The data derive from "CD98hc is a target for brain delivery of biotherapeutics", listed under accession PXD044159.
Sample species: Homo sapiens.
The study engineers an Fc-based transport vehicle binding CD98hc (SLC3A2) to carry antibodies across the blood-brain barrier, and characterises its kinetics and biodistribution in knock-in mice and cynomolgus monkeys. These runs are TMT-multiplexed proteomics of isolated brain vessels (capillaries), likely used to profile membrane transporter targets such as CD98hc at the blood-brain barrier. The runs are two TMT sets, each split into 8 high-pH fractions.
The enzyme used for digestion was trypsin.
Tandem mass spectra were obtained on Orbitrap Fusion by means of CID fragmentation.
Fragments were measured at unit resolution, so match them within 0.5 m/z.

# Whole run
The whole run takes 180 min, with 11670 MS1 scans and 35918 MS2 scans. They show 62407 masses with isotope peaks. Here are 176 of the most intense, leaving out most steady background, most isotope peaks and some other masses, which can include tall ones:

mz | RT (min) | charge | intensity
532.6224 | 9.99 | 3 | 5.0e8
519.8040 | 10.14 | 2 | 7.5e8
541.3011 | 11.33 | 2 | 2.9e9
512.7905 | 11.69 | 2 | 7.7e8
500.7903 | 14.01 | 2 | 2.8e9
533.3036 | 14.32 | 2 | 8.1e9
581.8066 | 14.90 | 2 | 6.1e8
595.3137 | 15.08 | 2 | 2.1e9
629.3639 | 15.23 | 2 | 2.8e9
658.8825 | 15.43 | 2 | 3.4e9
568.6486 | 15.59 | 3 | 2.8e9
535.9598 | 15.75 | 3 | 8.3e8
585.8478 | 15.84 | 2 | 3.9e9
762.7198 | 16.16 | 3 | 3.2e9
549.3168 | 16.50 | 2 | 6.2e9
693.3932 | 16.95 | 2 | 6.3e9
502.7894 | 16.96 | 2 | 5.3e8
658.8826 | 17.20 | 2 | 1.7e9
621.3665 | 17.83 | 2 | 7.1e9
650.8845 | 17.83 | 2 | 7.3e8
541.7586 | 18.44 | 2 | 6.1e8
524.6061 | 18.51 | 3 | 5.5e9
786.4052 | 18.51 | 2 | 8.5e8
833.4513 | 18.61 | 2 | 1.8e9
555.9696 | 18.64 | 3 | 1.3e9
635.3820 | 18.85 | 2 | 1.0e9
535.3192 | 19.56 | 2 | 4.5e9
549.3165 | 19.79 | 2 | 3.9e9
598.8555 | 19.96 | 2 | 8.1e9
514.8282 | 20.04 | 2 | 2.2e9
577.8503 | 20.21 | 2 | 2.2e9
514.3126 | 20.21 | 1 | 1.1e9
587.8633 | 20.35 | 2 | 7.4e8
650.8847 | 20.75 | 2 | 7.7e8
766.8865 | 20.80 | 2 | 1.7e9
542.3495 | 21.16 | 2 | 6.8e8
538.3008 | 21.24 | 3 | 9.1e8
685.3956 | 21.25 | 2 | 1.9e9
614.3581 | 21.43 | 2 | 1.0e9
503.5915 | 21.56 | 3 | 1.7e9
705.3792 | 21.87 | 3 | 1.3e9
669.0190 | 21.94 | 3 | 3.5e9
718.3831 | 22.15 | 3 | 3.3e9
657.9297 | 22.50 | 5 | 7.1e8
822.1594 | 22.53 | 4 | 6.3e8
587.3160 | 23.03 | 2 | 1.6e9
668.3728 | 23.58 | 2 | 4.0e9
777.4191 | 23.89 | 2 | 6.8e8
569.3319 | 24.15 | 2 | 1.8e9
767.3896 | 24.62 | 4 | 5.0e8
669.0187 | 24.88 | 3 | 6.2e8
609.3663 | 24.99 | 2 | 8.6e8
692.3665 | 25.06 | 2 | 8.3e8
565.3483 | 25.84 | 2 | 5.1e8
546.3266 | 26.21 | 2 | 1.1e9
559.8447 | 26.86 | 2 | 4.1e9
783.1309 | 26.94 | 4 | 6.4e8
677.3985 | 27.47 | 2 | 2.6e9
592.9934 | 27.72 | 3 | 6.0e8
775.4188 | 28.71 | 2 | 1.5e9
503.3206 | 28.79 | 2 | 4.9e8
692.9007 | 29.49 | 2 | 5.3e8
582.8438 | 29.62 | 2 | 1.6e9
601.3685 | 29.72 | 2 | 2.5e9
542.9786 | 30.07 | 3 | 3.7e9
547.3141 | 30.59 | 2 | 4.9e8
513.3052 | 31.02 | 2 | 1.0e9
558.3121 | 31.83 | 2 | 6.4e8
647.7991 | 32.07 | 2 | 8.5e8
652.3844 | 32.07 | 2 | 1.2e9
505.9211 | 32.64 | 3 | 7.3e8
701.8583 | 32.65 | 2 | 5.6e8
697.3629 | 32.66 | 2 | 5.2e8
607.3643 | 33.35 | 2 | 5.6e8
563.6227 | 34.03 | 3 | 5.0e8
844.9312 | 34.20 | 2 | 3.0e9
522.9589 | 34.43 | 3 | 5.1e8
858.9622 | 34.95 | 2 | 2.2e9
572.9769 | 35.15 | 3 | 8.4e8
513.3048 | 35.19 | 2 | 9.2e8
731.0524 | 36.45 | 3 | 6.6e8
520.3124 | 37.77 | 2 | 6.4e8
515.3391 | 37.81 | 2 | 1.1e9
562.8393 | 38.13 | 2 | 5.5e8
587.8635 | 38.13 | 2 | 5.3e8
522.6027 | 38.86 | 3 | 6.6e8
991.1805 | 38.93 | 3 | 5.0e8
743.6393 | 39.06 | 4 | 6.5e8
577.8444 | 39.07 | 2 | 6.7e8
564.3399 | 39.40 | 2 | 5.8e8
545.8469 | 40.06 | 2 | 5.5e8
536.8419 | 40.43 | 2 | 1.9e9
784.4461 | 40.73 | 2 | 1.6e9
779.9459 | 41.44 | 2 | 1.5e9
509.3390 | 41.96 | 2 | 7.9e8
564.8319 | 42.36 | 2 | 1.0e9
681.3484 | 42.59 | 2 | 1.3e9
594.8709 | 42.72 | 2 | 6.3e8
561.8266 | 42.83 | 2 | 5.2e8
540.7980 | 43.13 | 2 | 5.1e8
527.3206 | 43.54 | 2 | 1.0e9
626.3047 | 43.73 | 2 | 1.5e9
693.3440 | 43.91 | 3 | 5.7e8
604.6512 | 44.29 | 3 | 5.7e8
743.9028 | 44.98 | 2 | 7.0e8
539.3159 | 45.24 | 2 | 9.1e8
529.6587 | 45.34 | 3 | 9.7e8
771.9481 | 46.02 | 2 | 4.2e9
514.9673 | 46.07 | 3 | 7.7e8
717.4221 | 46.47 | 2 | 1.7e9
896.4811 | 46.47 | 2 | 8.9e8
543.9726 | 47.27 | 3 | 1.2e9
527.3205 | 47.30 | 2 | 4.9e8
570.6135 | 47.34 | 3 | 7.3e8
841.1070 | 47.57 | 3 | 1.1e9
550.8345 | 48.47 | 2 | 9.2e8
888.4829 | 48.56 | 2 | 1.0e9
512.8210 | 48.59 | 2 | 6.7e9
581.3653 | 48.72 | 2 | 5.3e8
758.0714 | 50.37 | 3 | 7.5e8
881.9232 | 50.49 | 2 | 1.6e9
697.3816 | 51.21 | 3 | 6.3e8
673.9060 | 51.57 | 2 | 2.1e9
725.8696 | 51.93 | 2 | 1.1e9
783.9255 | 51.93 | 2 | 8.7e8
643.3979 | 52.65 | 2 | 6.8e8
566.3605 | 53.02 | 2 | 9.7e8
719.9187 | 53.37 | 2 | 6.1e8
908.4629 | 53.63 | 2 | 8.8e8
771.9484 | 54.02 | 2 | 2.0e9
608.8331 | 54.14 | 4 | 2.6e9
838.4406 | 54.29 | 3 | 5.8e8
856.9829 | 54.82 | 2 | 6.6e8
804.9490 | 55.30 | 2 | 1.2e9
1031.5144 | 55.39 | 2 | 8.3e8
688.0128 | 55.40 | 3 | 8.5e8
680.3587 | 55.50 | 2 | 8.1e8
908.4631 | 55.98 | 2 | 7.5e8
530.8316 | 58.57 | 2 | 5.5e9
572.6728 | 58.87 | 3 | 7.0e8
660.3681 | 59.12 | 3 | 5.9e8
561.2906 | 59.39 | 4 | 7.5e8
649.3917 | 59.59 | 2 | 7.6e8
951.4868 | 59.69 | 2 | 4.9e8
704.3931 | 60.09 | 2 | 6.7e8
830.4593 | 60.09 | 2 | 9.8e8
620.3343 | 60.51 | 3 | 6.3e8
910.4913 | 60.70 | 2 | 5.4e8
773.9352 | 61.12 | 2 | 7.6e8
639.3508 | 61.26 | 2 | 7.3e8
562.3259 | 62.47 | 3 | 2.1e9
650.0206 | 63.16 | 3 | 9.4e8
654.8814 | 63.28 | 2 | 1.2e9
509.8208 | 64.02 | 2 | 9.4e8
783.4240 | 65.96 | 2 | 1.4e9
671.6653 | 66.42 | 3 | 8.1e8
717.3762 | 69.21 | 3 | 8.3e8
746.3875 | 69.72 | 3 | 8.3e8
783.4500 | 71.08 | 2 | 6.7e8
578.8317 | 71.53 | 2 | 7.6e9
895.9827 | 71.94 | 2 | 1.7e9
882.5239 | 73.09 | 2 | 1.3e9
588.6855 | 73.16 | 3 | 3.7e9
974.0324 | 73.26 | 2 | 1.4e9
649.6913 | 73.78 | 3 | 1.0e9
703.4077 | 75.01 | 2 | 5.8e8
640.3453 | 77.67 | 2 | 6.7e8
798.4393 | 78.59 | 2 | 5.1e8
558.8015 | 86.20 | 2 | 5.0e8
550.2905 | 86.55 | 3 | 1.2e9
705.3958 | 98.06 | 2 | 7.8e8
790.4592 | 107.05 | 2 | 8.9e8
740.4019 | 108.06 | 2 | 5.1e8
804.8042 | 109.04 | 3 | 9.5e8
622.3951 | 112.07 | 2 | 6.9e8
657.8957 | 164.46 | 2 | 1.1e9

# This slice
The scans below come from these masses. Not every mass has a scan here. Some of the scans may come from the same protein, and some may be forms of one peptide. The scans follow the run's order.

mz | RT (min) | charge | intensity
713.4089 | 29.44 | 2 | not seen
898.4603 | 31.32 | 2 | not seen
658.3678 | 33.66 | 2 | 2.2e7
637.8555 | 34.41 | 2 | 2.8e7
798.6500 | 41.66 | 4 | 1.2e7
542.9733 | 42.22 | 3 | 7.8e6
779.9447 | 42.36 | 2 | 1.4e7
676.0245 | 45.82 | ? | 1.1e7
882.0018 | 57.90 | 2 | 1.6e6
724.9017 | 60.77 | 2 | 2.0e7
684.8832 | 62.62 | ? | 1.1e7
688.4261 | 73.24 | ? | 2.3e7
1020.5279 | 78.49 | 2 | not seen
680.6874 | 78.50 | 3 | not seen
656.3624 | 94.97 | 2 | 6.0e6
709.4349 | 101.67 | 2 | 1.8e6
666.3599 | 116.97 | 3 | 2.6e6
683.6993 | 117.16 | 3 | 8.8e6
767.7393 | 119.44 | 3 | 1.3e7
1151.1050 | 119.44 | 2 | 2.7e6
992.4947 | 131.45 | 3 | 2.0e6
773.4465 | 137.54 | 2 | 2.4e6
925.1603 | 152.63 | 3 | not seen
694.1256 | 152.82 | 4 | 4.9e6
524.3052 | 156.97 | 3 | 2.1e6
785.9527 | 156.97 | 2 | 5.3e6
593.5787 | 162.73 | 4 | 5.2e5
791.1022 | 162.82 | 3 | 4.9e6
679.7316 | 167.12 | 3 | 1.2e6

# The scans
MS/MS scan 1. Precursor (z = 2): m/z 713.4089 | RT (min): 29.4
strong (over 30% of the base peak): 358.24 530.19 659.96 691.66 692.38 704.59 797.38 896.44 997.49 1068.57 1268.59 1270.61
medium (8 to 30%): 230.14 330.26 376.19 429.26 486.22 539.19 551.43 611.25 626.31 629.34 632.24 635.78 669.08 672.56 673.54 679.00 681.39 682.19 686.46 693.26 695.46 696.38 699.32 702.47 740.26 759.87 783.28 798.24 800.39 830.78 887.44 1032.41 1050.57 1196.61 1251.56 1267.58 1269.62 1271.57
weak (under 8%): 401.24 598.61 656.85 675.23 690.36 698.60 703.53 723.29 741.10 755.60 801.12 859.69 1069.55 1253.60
Peptide: (tmt)-QSEEPHIK(tmt) - 0.85 / anything else - 0.15
Fragment assignments: 330.26 a1; 358.24 b1; 376.19 y1; 626.31 y3; 675.23 a4; 704.59 precursor-H2O++; 723.29 y4; 783.28 b5-NH3; 800.39 b5; 1032.41 b7-H2O; 1050.57 b7; 1068.57 y7; 1069.55 y7 M+1

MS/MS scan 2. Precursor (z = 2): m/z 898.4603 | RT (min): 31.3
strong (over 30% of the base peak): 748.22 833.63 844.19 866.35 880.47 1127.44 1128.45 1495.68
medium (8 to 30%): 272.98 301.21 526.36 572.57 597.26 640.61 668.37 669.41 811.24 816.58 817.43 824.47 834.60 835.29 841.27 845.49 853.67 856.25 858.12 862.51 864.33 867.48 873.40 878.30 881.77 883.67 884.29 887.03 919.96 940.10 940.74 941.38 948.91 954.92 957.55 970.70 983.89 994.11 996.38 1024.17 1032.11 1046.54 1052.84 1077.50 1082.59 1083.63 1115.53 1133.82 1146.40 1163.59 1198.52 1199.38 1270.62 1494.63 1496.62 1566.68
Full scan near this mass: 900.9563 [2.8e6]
Peptide: (tmt)-APGAAAPSSGPGPC(cam)AAAR isolated at M+1 - 0.80 / anything else - 0.20
Fragment assignments: 272.98 a1; 301.21 b1; 526.36 b4; 597.26 b5; 668.37 b6; 669.41 b6 M+1; 748.22 y17++; 824.47 a8; 856.25 y9; 996.38 b10; 1127.44 y12; 1198.52 y13; 1494.63 y17

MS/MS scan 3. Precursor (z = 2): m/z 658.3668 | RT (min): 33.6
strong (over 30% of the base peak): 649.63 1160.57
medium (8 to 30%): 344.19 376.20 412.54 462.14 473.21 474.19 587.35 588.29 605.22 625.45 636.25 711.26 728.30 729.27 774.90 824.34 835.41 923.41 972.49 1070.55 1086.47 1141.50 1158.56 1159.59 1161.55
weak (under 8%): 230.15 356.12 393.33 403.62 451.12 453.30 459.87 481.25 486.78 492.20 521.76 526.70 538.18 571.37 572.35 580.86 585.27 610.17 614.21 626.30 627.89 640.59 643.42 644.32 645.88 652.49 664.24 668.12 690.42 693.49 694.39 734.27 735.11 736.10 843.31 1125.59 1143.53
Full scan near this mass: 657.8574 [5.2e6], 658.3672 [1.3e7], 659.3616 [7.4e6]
Peptide: (tmt)-NHTEIVFAR - 0.99
Fragment assignments: 344.19 b1; 376.20 y3-NH3; 462.14 b6++; 474.19 y4-H2O; 481.25 b2; 486.78 y8++; 492.20 y4; 588.29 y5-NH3; 605.22 y5; 649.63 precursor-H2O++; 711.26 b4; 734.27 y6; 735.11 y6 M+1; 824.34 b5; 835.41 y7; 923.41 b6; 972.49 y8; 1070.55 b7; 1141.50 b8

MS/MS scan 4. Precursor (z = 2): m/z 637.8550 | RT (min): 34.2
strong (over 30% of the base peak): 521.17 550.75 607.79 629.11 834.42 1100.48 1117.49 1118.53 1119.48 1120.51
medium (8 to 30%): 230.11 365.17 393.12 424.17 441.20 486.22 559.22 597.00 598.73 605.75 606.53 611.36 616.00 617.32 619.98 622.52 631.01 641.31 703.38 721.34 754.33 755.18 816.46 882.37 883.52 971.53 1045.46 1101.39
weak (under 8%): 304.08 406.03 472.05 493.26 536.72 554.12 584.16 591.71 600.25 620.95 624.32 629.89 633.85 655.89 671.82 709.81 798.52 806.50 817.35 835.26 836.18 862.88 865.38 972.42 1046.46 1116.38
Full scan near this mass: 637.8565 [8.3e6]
Peptide: (tmt)-YQLSIHER - 0.99
Fragment assignments: 304.08 y2; 365.17 a1; 393.12 b1; 424.17 y3-NH3; 441.20 y3; 486.22 b6++; 493.26 a2; 521.17 b2; 550.75 b7++; 554.12 y4; 617.32 b3-NH3; 629.11 precursor-H2O++; 641.31 y5; 703.38 b4-H2O; 721.34 b4; 754.33 y6; 755.18 y6 M+1; 806.50 a5; 816.46 b5-H2O; 834.42 b5; 835.26 b5 M+1; 865.38 y7-NH3; 882.37 y7; 883.52 y7 M+1; 971.53 b6; 972.42 b6 M+1; 1100.48 b7; 1101.39 b7 M+1

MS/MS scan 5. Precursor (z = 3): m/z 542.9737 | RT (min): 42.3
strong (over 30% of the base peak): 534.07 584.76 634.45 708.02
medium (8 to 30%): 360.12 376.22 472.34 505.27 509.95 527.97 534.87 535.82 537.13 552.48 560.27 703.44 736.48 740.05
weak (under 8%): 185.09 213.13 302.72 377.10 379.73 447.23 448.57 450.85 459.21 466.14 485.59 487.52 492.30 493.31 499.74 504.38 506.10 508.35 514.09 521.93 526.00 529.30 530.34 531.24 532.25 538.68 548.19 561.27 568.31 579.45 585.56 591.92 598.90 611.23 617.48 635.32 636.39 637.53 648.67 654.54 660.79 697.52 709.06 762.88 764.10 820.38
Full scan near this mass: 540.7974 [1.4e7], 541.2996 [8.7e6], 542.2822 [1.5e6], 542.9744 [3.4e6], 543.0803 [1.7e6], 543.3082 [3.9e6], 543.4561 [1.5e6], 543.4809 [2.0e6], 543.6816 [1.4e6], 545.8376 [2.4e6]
Peptide: VIM(ox)VTGDHPITAK(tmt) - 0.99
Fragment assignments: 185.09 a2; 213.13 b2; 360.12 b3; 376.22 y1; 377.10 y1 M+1; 447.23 y2; 459.21 b4; 472.34 y11+++; 509.95 y12+++; 534.07 y8++; 537.13 precursor-H2O+++; 560.27 b5; 561.27 b5 M+1; 584.76 y9++; 634.45 y10++; 708.02 y11++

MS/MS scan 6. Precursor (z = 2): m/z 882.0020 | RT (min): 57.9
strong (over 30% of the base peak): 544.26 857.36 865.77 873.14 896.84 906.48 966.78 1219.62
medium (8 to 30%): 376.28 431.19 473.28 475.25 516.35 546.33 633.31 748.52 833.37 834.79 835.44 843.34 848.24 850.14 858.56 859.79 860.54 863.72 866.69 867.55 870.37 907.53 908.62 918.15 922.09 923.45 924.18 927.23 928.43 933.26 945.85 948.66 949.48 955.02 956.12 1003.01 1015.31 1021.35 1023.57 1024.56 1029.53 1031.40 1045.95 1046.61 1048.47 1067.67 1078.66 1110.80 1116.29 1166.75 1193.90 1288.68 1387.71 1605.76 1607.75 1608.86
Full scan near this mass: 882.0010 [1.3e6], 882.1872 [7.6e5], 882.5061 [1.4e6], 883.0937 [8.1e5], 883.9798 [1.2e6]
Peptide: (tmt)-SNLPTDASTTAVK(tmt) - 0.99
Fragment assignments: 376.28 y1; 431.19 b2; 475.25 y2; 516.35 a3; 544.26 b3; 546.33 y3; 748.52 y5; 835.44 y6; 857.36 b6; 858.56 b6 M+1; 873.14 precursor-H2O++; 906.48 y7; 907.53 y7 M+1; 928.43 b7; 1219.62 y10; 1288.68 b11; 1387.71 b12

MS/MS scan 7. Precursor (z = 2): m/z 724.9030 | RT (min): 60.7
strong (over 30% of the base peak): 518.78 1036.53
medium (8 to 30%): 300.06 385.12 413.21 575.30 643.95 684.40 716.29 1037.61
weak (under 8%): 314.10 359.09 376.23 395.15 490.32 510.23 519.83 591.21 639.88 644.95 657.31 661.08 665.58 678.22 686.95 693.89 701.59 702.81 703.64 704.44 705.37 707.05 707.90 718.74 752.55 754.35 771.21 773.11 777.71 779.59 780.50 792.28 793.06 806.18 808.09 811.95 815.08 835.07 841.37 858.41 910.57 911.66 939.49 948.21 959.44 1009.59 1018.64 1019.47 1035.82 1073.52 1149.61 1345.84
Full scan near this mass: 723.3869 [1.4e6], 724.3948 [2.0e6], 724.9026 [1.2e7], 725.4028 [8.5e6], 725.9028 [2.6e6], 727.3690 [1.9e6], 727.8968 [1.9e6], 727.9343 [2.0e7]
Peptide: VAEIPFNSTNK(tmt) - 0.99
Fragment assignments: 300.06 b3; 376.23 y1; 385.12 a4; 413.21 b4; 490.32 y2; 510.23 b5; 518.78 y7++; 575.30 y8++; 591.21 y3; 639.88 y9++; 657.31 b6; 678.22 y4; 771.21 b7; 792.28 y5; 858.41 b8; 939.49 y6; 959.44 b9; 1019.47 y7-NH3; 1036.53 y7; 1037.61 y7 M+1; 1073.52 b10; 1149.61 y8

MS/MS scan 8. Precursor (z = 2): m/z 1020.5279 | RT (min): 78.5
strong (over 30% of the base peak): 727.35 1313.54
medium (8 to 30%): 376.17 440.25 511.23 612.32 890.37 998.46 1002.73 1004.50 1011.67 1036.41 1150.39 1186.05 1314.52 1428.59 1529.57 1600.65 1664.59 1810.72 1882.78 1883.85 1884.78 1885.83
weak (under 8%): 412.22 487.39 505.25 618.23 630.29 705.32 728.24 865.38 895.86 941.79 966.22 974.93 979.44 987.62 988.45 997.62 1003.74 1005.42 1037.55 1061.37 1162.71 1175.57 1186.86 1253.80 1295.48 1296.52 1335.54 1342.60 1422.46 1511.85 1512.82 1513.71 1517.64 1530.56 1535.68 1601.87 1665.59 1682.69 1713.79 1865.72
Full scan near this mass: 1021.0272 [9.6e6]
Peptide: (tmt)-PLATDYNGNC(cam)SLEK(tmt) - 0.99
Fragment assignments: 376.17 y1; 412.22 a2; 440.25 b2; 505.25 y2; 511.23 b3; 612.32 b4; 618.23 y3; 705.32 y4; 727.35 b5; 728.24 b5 M+1; 865.38 y5; 890.37 b6; 979.44 y6; 1004.50 b7; 1005.42 b7 M+1; 1011.67 precursor-H2O++; 1036.41 y7; 1037.55 y7 M+1; 1061.37 b8; 1150.39 y8; 1175.57 b9; 1295.48 y9-H2O; 1296.52 y9-NH3; 1313.54 y9; 1314.52 y9 M+1; 1335.54 b10; 1422.46 b11; 1428.59 y10; 1517.64 b12-H2O; 1529.57 y11; 1530.56 y11 M+1; 1535.68 b12; 1600.65 y12; 1664.59 b13; 1665.59 b13 M+1; 1713.79 y13

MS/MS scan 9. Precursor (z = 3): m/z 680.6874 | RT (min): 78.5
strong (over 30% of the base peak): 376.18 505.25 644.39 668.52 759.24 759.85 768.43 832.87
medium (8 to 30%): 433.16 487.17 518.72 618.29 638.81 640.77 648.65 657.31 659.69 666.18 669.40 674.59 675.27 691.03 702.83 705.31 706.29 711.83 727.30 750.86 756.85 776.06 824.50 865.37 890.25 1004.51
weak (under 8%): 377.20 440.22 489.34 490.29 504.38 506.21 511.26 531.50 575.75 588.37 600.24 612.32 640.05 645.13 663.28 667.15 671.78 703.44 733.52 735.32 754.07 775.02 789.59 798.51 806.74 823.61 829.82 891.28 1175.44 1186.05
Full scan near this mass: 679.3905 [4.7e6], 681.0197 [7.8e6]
Same neutral mass as scan 8, in a different charge state and at about the same time. Recurring here: scan 8's b6, b7, b9, y1, y2, y3, y4 and y5.
Peptide: (tmt)-PLATDYNGNC(cam)SLEK(tmt) - 0.99
Fragment assignments: 376.18 y1; 377.20 y1 M+1; 433.16 y5++; 440.22 b2; 487.17 y2-H2O; 490.29 y6++; 505.25 y2; 506.21 y2 M+1; 511.26 b3; 518.72 y7++; 575.75 y8++; 588.37 b9++; 600.24 y3-H2O; 612.32 b4; 618.29 y3; 657.31 y9++; 668.52 b10++; 674.59 precursor-H2O+++; 702.83 b11-H2O++; 705.31 y4; 706.29 y4 M+1; 711.83 b11++; 727.30 b5; 759.24 b12-H2O++; 768.43 b12++; 832.87 b13++; 865.37 y5; 890.25 b6; 891.28 b6 M+1; 1004.51 b7; 1175.44 b9

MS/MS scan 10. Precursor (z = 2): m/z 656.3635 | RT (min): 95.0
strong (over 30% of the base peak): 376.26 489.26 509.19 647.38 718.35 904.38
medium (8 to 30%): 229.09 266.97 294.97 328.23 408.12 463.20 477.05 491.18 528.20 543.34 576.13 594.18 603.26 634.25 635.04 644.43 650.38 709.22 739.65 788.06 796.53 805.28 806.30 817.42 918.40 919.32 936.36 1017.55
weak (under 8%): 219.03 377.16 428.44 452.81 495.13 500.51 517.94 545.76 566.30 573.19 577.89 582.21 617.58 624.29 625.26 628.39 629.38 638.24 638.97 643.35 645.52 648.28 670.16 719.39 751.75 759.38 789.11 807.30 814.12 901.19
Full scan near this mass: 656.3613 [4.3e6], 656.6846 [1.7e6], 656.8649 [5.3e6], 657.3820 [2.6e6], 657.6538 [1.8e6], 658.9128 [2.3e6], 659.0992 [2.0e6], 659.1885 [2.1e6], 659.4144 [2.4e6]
Peptide: YMLSVDNLK(tmt) - 0.99
Fragment assignments: 266.97 a2; 294.97 b2; 376.26 y1; 377.16 y1 M+1; 408.12 b3; 452.81 y6++; 477.05 b4-H2O; 489.26 y2; 495.13 b4; 509.19 y7++; 576.13 b5-H2O; 594.18 b5; 603.26 y3; 647.38 precursor-H2O++; 709.22 b6; 718.35 y4; 719.39 y4 M+1; 805.28 b7-H2O; 806.30 b7-NH3; 807.30 b7-NH3 M+1; 817.42 y5; 904.38 y6; 918.40 b8-H2O; 919.32 b8-NH3; 936.36 b8; 1017.55 y7

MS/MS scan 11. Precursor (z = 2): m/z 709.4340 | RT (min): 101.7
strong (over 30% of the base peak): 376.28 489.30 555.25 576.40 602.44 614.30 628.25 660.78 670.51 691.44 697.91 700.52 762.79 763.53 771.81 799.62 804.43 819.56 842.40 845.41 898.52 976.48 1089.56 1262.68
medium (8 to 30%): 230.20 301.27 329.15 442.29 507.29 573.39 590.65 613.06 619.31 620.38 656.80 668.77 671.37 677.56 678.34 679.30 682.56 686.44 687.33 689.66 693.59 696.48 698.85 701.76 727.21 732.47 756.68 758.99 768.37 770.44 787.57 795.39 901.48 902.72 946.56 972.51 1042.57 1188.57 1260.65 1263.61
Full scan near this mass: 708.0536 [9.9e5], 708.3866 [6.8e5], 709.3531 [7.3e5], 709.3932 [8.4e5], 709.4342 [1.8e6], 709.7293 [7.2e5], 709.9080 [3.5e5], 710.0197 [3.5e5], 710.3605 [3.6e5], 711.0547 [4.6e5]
Peptide: (tmt)-VIGDLDTVK(tmt) - 0.99
Fragment assignments: 301.27 a1; 329.15 b1; 376.28 y1; 442.29 b2; 576.40 y3; 614.30 b4; 691.44 y4; 700.52 precursor-H2O++; 804.43 y5; 842.40 b6; 901.48 y6-H2O; 976.48 y7; 1042.57 b8; 1089.56 y8

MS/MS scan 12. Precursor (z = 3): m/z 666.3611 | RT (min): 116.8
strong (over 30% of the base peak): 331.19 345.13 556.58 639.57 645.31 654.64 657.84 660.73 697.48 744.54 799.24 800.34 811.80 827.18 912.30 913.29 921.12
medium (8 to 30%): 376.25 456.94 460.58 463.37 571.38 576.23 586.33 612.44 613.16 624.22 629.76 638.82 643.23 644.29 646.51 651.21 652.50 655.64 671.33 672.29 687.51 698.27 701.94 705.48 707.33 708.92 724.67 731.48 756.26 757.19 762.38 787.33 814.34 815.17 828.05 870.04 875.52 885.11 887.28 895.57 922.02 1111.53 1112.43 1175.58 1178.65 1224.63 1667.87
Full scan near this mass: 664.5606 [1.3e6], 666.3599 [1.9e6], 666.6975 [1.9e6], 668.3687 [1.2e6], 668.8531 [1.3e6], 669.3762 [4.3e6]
Peptide: (tmt)-DYYQLQAILEAERR - 0.99
Fragment assignments: 331.19 y2; 345.13 b1; 556.58 b7++; 613.16 b8++; 643.23 a3 or y5-NH3; 671.33 b3; 799.24 b4; 827.18 y13++; 912.30 b13++ or b5; 1111.53 b7; 1112.43 b7 M+1; 1224.63 b8

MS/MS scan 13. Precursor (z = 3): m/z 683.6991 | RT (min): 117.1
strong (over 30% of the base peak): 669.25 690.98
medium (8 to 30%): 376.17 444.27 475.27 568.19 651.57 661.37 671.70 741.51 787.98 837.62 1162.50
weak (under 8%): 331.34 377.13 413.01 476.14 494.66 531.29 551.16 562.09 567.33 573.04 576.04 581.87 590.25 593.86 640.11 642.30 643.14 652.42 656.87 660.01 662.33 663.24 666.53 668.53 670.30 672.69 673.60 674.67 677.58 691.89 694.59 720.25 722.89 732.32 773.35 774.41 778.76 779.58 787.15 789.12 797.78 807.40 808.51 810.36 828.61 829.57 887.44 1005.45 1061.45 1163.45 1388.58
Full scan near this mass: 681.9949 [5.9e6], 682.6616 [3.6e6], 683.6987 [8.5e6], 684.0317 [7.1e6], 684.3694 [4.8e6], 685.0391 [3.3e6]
Peptide: DGPNALTPPPTTPEWVK(tmt) - 0.99
Fragment assignments: 331.34 y3++; 376.17 y1; 377.13 y1 M+1; 444.27 y5++; 475.27 y2; 476.14 y2 M+1; 494.66 y6++; 551.16 b6-NH3; 568.19 b6; 581.87 b12++; 642.30 y9++; 661.37 y3; 662.33 y3 M+1; 669.25 b7; 670.30 b7 M+1; 690.98 y10++; 741.51 y11++; 778.76 b15-H2O++; 787.98 b15++; 837.62 b16++; 887.44 y5; 1061.45 b11; 1162.50 b12; 1163.45 b12 M+1; 1388.58 b14

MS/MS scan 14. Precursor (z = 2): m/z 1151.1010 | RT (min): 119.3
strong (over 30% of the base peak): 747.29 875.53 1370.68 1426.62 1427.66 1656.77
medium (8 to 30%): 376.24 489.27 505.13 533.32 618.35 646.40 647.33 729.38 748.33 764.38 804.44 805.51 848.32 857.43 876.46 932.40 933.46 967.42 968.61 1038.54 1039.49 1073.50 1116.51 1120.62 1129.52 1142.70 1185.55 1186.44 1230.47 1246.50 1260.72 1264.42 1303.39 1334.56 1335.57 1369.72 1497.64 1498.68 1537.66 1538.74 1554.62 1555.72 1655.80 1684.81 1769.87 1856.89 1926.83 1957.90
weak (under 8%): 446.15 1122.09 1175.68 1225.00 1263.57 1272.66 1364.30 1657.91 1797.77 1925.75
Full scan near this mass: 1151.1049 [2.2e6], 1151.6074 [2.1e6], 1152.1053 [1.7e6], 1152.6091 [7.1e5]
Peptide: (tmt)-DTSITQGPSFAYGELEK(tmt) - 0.99
Fragment assignments: 376.24 y1; 446.15 b2; 505.13 y2 or a3; 533.32 b3; 618.35 y3; 646.40 b4; 647.33 b4 M+1; 729.38 b5-H2O or y4-H2O; 747.29 b5 or y4; 804.44 y5; 857.43 b6-H2O; 875.53 b6; 876.46 b6 M+1; 932.40 b7; 967.42 y6; 1038.54 y7; 1039.49 y7 M+1; 1116.51 b9; 1185.55 y8; 1246.50 b10-NH3; 1263.57 b10; 1272.66 y9; 1334.56 b11; 1369.72 y10; 1426.62 y11; 1497.64 b12; 1498.68 b12 M+1; 1537.66 b13-NH3 or y12-NH3; 1554.62 b13 or y12; 1655.80 y13; 1656.77 y13 M+1; 1925.75 b16

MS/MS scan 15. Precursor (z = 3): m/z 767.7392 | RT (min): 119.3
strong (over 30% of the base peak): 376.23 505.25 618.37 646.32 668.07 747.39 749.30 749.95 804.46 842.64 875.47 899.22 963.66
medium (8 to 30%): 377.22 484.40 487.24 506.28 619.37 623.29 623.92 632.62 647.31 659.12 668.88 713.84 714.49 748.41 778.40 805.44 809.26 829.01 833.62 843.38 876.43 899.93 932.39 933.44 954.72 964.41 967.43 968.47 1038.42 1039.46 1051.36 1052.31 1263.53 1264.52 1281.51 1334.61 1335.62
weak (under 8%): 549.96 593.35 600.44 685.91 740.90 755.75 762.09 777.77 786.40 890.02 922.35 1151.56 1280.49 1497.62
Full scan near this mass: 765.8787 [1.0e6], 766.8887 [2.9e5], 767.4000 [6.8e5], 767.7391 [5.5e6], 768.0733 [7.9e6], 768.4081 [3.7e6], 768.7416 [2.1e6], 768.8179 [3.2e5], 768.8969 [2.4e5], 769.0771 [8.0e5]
Same neutral mass as scan 14, in a different charge state and at about the same time. Recurring here: scan 14's b10, b11, b12, y1, y3, y5, y6 and y7.
Peptide: (tmt)-DTSITQGPSFAYGELEK(tmt) - 0.99
Fragment assignments: 376.23 y1; 377.22 y1 M+1; 484.40 y6++; 487.24 y2-H2O; 505.25 y2; 506.28 y2 M+1; 549.96 b9-H2O++; 593.35 y8++; 600.44 y3-H2O; 618.37 y3; 619.37 y3 M+1; 623.29 b10-H2O++; 632.62 b10++; 646.32 b4; 647.31 b4 M+1; 668.07 b11++; 713.84 y11++; 747.39 y4 or b5; 749.30 b12++; 786.40 y5-H2O; 804.46 y5; 805.44 y5 M+1; 842.64 b14++; 875.47 b6; 876.43 b6 M+1; 890.02 b15-H2O++; 899.22 b15++; 932.39 b7; 933.44 b7 M+1; 963.66 b16++; 967.43 y6; 968.47 y6 M+1; 1038.42 y7; 1263.53 b10; 1264.52 b10 M+1; 1334.61 b11; 1335.62 b11 M+1; 1497.62 b12

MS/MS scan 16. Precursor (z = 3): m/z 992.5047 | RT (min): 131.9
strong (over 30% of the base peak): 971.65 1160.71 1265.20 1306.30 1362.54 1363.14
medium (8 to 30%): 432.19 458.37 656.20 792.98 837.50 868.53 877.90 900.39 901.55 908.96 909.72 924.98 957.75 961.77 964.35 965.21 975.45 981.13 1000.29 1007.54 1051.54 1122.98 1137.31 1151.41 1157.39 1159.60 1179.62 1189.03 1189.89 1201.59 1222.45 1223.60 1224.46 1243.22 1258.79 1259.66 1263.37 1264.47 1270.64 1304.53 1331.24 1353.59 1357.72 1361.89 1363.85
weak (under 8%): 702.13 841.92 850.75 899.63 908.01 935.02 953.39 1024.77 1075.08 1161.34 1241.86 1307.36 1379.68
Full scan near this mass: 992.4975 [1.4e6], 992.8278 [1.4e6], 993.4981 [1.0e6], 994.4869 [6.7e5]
Peptide: no peptide assigned

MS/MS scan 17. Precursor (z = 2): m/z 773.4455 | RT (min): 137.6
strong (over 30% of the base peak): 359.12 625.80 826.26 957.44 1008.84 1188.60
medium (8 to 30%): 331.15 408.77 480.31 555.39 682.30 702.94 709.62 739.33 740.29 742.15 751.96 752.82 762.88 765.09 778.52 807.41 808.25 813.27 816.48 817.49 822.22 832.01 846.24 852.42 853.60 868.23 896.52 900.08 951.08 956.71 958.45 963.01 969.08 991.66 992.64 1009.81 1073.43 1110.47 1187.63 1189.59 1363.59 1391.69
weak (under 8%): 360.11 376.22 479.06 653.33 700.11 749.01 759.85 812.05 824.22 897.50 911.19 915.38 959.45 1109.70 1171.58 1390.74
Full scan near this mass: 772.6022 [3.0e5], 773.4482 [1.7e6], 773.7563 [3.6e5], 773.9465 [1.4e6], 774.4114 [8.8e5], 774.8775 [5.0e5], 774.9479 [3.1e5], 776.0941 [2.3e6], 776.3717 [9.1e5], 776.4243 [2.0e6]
Peptide: (tmt)-EPVALLQEVYR - 0.98
Fragment assignments: 331.15 a1; 359.12 b1; 360.11 b1 M+1; 555.39 b3; 739.33 b5; 807.41 y6; 808.25 y6 M+1; 852.42 b6; 991.66 y8; 992.64 y8 M+1; 1109.70 b8; 1187.63 y10

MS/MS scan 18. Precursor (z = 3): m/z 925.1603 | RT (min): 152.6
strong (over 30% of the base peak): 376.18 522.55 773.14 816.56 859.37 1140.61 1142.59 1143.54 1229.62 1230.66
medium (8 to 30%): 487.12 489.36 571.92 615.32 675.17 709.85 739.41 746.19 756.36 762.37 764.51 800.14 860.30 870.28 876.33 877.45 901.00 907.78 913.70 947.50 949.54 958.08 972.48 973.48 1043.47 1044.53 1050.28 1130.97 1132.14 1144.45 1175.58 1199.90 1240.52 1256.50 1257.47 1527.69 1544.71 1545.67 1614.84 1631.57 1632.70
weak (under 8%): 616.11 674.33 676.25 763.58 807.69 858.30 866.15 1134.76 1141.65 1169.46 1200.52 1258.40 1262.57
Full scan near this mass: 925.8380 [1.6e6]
Peptide: (tmt)-ENC(cam)LILAVSPANSDLANSDALK(tmt) - 0.90
Fragment assignments: 376.18 y1; 489.36 y2; 615.32 b9++ or b3-H2O; 746.19 b4; 756.36 b12++; 762.37 y5; 773.14 y13++; 800.14 b13++; 816.56 y14++; 858.30 y6-H2O; 859.37 b5; 860.30 b5 M+1; 866.15 y15++; 876.33 y6; 877.45 y6 M+1; 947.50 y7; 958.08 y17++; 972.48 b6; 973.48 b6 M+1; 1043.47 b7; 1044.53 b7 M+1; 1050.28 b18++; 1142.59 b8; 1143.54 b8 M+1; 1175.58 y9; 1229.62 b9; 1262.57 y10; 1527.69 y13-NH3; 1544.71 y13; 1545.67 y13 M+1

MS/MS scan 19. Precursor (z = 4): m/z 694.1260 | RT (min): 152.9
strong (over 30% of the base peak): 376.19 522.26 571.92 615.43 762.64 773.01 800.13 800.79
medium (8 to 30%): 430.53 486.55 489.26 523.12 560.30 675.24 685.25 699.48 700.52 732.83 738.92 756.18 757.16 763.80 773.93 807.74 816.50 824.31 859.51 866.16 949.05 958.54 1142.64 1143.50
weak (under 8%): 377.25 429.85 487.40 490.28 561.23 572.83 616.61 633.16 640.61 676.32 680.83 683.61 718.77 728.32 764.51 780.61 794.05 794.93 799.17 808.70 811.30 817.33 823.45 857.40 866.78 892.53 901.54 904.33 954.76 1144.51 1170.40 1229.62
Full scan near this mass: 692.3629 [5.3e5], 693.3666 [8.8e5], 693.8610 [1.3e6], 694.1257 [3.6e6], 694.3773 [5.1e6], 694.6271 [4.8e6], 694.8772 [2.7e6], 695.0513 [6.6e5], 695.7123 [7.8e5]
Same neutral mass as scan 18, in a different charge state and at about the same time. Shared peaks include that scan's b12++, b13++, y1, y2, y5, y13++, y14++ and y15++.
Peptide: (tmt)-ENC(cam)LILAVSPANSDLANSDALK(tmt) - 0.99
Fragment assignments: 376.19 y1; 377.25 y1 M+1; 489.26 y2; 490.28 y2 M+1; 522.26 b7++; 560.30 y3; 561.23 y3 M+1; 571.92 b8++; 615.43 b9++ or b3-H2O; 633.16 b3; 675.24 y4; 699.48 b11++; 728.32 b4-H2O; 756.18 b12++; 762.64 y5; 763.80 y5 M+1; 773.01 y13++; 800.13 b13++; 816.50 y14++; 859.51 b5; 866.16 y15++; 901.54 y16++; 1142.64 b8; 1143.50 b20++; 1229.62 b9

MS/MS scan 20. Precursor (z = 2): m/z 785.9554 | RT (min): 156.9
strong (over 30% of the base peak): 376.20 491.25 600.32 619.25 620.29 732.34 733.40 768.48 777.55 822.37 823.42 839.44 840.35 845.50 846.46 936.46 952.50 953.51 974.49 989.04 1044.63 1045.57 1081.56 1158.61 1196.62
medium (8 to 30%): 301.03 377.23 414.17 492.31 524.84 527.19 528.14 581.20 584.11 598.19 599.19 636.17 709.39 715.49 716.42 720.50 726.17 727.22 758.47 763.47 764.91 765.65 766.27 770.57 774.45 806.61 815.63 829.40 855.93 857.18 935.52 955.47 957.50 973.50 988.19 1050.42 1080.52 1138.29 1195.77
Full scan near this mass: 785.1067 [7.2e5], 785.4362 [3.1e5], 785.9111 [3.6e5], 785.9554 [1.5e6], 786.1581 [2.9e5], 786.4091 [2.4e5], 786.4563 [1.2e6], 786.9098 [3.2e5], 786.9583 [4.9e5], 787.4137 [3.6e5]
Peptide: DNALLAQLIQDK(tmt) - 0.99
Fragment assignments: 301.03 b3; 376.20 y1; 414.17 b4; 491.25 y2; 492.31 y2 M+1; 527.19 b5; 581.20 b6-NH3; 598.19 b6; 619.25 y3; 709.39 b7-NH3; 732.34 y4; 839.44 b8; 845.50 y5; 935.52 b9-NH3; 952.50 b9; 973.50 y6; 1044.63 y7; 1080.52 b10

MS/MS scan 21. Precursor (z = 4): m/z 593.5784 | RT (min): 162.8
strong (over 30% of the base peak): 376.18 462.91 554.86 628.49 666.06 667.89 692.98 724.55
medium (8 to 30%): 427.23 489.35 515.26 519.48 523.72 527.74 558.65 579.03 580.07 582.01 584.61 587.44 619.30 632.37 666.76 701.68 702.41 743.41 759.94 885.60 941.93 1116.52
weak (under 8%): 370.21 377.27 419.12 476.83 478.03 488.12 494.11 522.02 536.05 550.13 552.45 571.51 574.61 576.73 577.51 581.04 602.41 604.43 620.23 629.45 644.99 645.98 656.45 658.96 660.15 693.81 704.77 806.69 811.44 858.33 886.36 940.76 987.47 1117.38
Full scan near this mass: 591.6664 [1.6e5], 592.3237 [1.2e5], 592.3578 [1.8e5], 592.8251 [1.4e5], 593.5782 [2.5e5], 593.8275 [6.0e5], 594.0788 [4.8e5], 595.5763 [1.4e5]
Peptide: (tmt)-DGLLDDEEFALANHLIK(tmt) - 0.99
Fragment assignments: 376.18 y1; 377.27 y1 M+1; 427.23 y5++; 462.91 y6++; 489.35 y2; 515.26 b3; 519.48 y7++; 554.86 y8++; 558.65 b8++; 582.01 y13+++; 602.41 y3; 628.49 y9++ or b4; 632.37 b9++; 667.89 b10++; 692.98 y10++; 724.55 b11++; 743.41 b5; 759.94 b12++; 858.33 b6; 885.60 b14++; 941.93 b15++; 987.47 b7; 1116.52 b8; 1117.38 b8 M+1

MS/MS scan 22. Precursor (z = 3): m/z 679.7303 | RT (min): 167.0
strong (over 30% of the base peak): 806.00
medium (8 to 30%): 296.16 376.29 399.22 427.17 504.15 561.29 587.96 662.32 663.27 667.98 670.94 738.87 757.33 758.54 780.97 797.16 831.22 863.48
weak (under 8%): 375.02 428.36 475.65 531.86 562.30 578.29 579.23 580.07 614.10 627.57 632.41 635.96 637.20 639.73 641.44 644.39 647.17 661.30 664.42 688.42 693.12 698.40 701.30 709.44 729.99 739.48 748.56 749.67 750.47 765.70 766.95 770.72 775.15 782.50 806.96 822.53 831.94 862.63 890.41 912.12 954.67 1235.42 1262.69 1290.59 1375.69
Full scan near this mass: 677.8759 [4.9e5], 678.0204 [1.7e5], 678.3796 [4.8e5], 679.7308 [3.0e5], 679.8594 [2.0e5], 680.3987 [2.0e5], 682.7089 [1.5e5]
Peptide: LTVLPPELGNLDLTGQK(tmt) - 0.99
Fragment assignments: 296.16 b3-H2O; 376.29 y1; 399.22 a4; 427.17 b4; 428.36 b4 M+1; 504.15 y2; 561.29 y3; 562.30 y3 M+1; 587.96 y9++; 662.32 y4; 688.42 b13++; 738.87 b14++; 757.33 y12++; 758.54 b15-H2O++; 806.00 y13++; 831.22 b16++; 862.63 y14++; 863.48 b8; 890.41 y6; 912.12 y15++; 1262.69 b12; 1375.69 b13

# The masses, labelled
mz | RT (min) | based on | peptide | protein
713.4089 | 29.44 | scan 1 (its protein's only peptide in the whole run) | (tmt)-QSEEPHIK(tmt) | DOCK10 (rests on one peptide)
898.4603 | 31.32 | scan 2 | (tmt)-APGAAAPSSGPGPC(cam)AAAR isolated at M+1 (uncertain) | PREX1, if the peptide is right
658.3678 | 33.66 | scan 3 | (tmt)-NHTEIVFAR | ATP1A2 (or a close relative)
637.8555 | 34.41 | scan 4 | (tmt)-YQLSIHER | ATP1A2
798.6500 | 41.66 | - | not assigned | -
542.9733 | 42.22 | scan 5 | VIM(ox)VTGDHPITAK(tmt) | ATP1A2 (or a close relative)
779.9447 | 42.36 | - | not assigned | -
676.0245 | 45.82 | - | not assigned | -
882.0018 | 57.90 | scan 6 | (tmt)-SNLPTDASTTAVK(tmt) | PREX1
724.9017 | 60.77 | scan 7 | VAEIPFNSTNK(tmt) | ATP1A2 (or a close relative)
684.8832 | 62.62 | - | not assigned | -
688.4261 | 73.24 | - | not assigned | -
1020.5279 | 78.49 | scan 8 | (tmt)-PLATDYNGNC(cam)SLEK(tmt) | NDUFA10
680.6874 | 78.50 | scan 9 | (tmt)-PLATDYNGNC(cam)SLEK(tmt) | NDUFA10
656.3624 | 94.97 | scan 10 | YMLSVDNLK(tmt) | DNM1
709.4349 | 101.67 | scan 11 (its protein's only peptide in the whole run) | (tmt)-VIGDLDTVK(tmt) | MIB2 (rests on one peptide)
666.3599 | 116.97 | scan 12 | (tmt)-DYYQLQAILEAERR | ROCK1
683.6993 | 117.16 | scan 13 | DGPNALTPPPTTPEWVK(tmt) | ATP1A2 (or a close relative)
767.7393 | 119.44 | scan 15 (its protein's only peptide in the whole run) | (tmt)-DTSITQGPSFAYGELEK(tmt) | MYH11 (or a close relative) (rests on one peptide)
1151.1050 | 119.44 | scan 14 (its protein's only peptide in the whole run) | (tmt)-DTSITQGPSFAYGELEK(tmt) | MYH11 (or a close relative) (rests on one peptide)
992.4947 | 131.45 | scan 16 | not assigned | -
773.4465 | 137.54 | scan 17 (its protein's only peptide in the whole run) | (tmt)-EPVALLQEVYR | ADGRL4 (rests on one peptide)
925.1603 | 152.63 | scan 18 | (tmt)-ENC(cam)LILAVSPANSDLANSDALK(tmt) | DNM1
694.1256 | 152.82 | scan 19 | (tmt)-ENC(cam)LILAVSPANSDLANSDALK(tmt) | DNM1
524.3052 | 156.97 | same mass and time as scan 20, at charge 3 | DNALLAQLIQDK(tmt) | STXBP1
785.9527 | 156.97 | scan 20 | DNALLAQLIQDK(tmt) | STXBP1
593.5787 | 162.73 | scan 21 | (tmt)-DGLLDDEEFALANHLIK(tmt) | EHD1
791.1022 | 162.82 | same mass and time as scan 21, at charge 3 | (tmt)-DGLLDDEEFALANHLIK(tmt) | EHD1
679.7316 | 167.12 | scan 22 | LTVLPPELGNLDLTGQK(tmt) | RSU1

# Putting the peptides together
- Scans 3, 4, 5, 7 and 13: 5 peptides of Sodium/potassium-transporting ATPase subunit alpha-2 (ATP1A2, P50993). These scans cover residues 73-89, 475-493, 610-622 and 681-689 of its 1020 residues. 4 of the peptides could also come from a close relative.
- Scans 10, 18 and 19: 2 peptides of Dynamin-1 (DNM1, Q05193). These scans cover residues 167-188 and 563-571 of its 864 residues.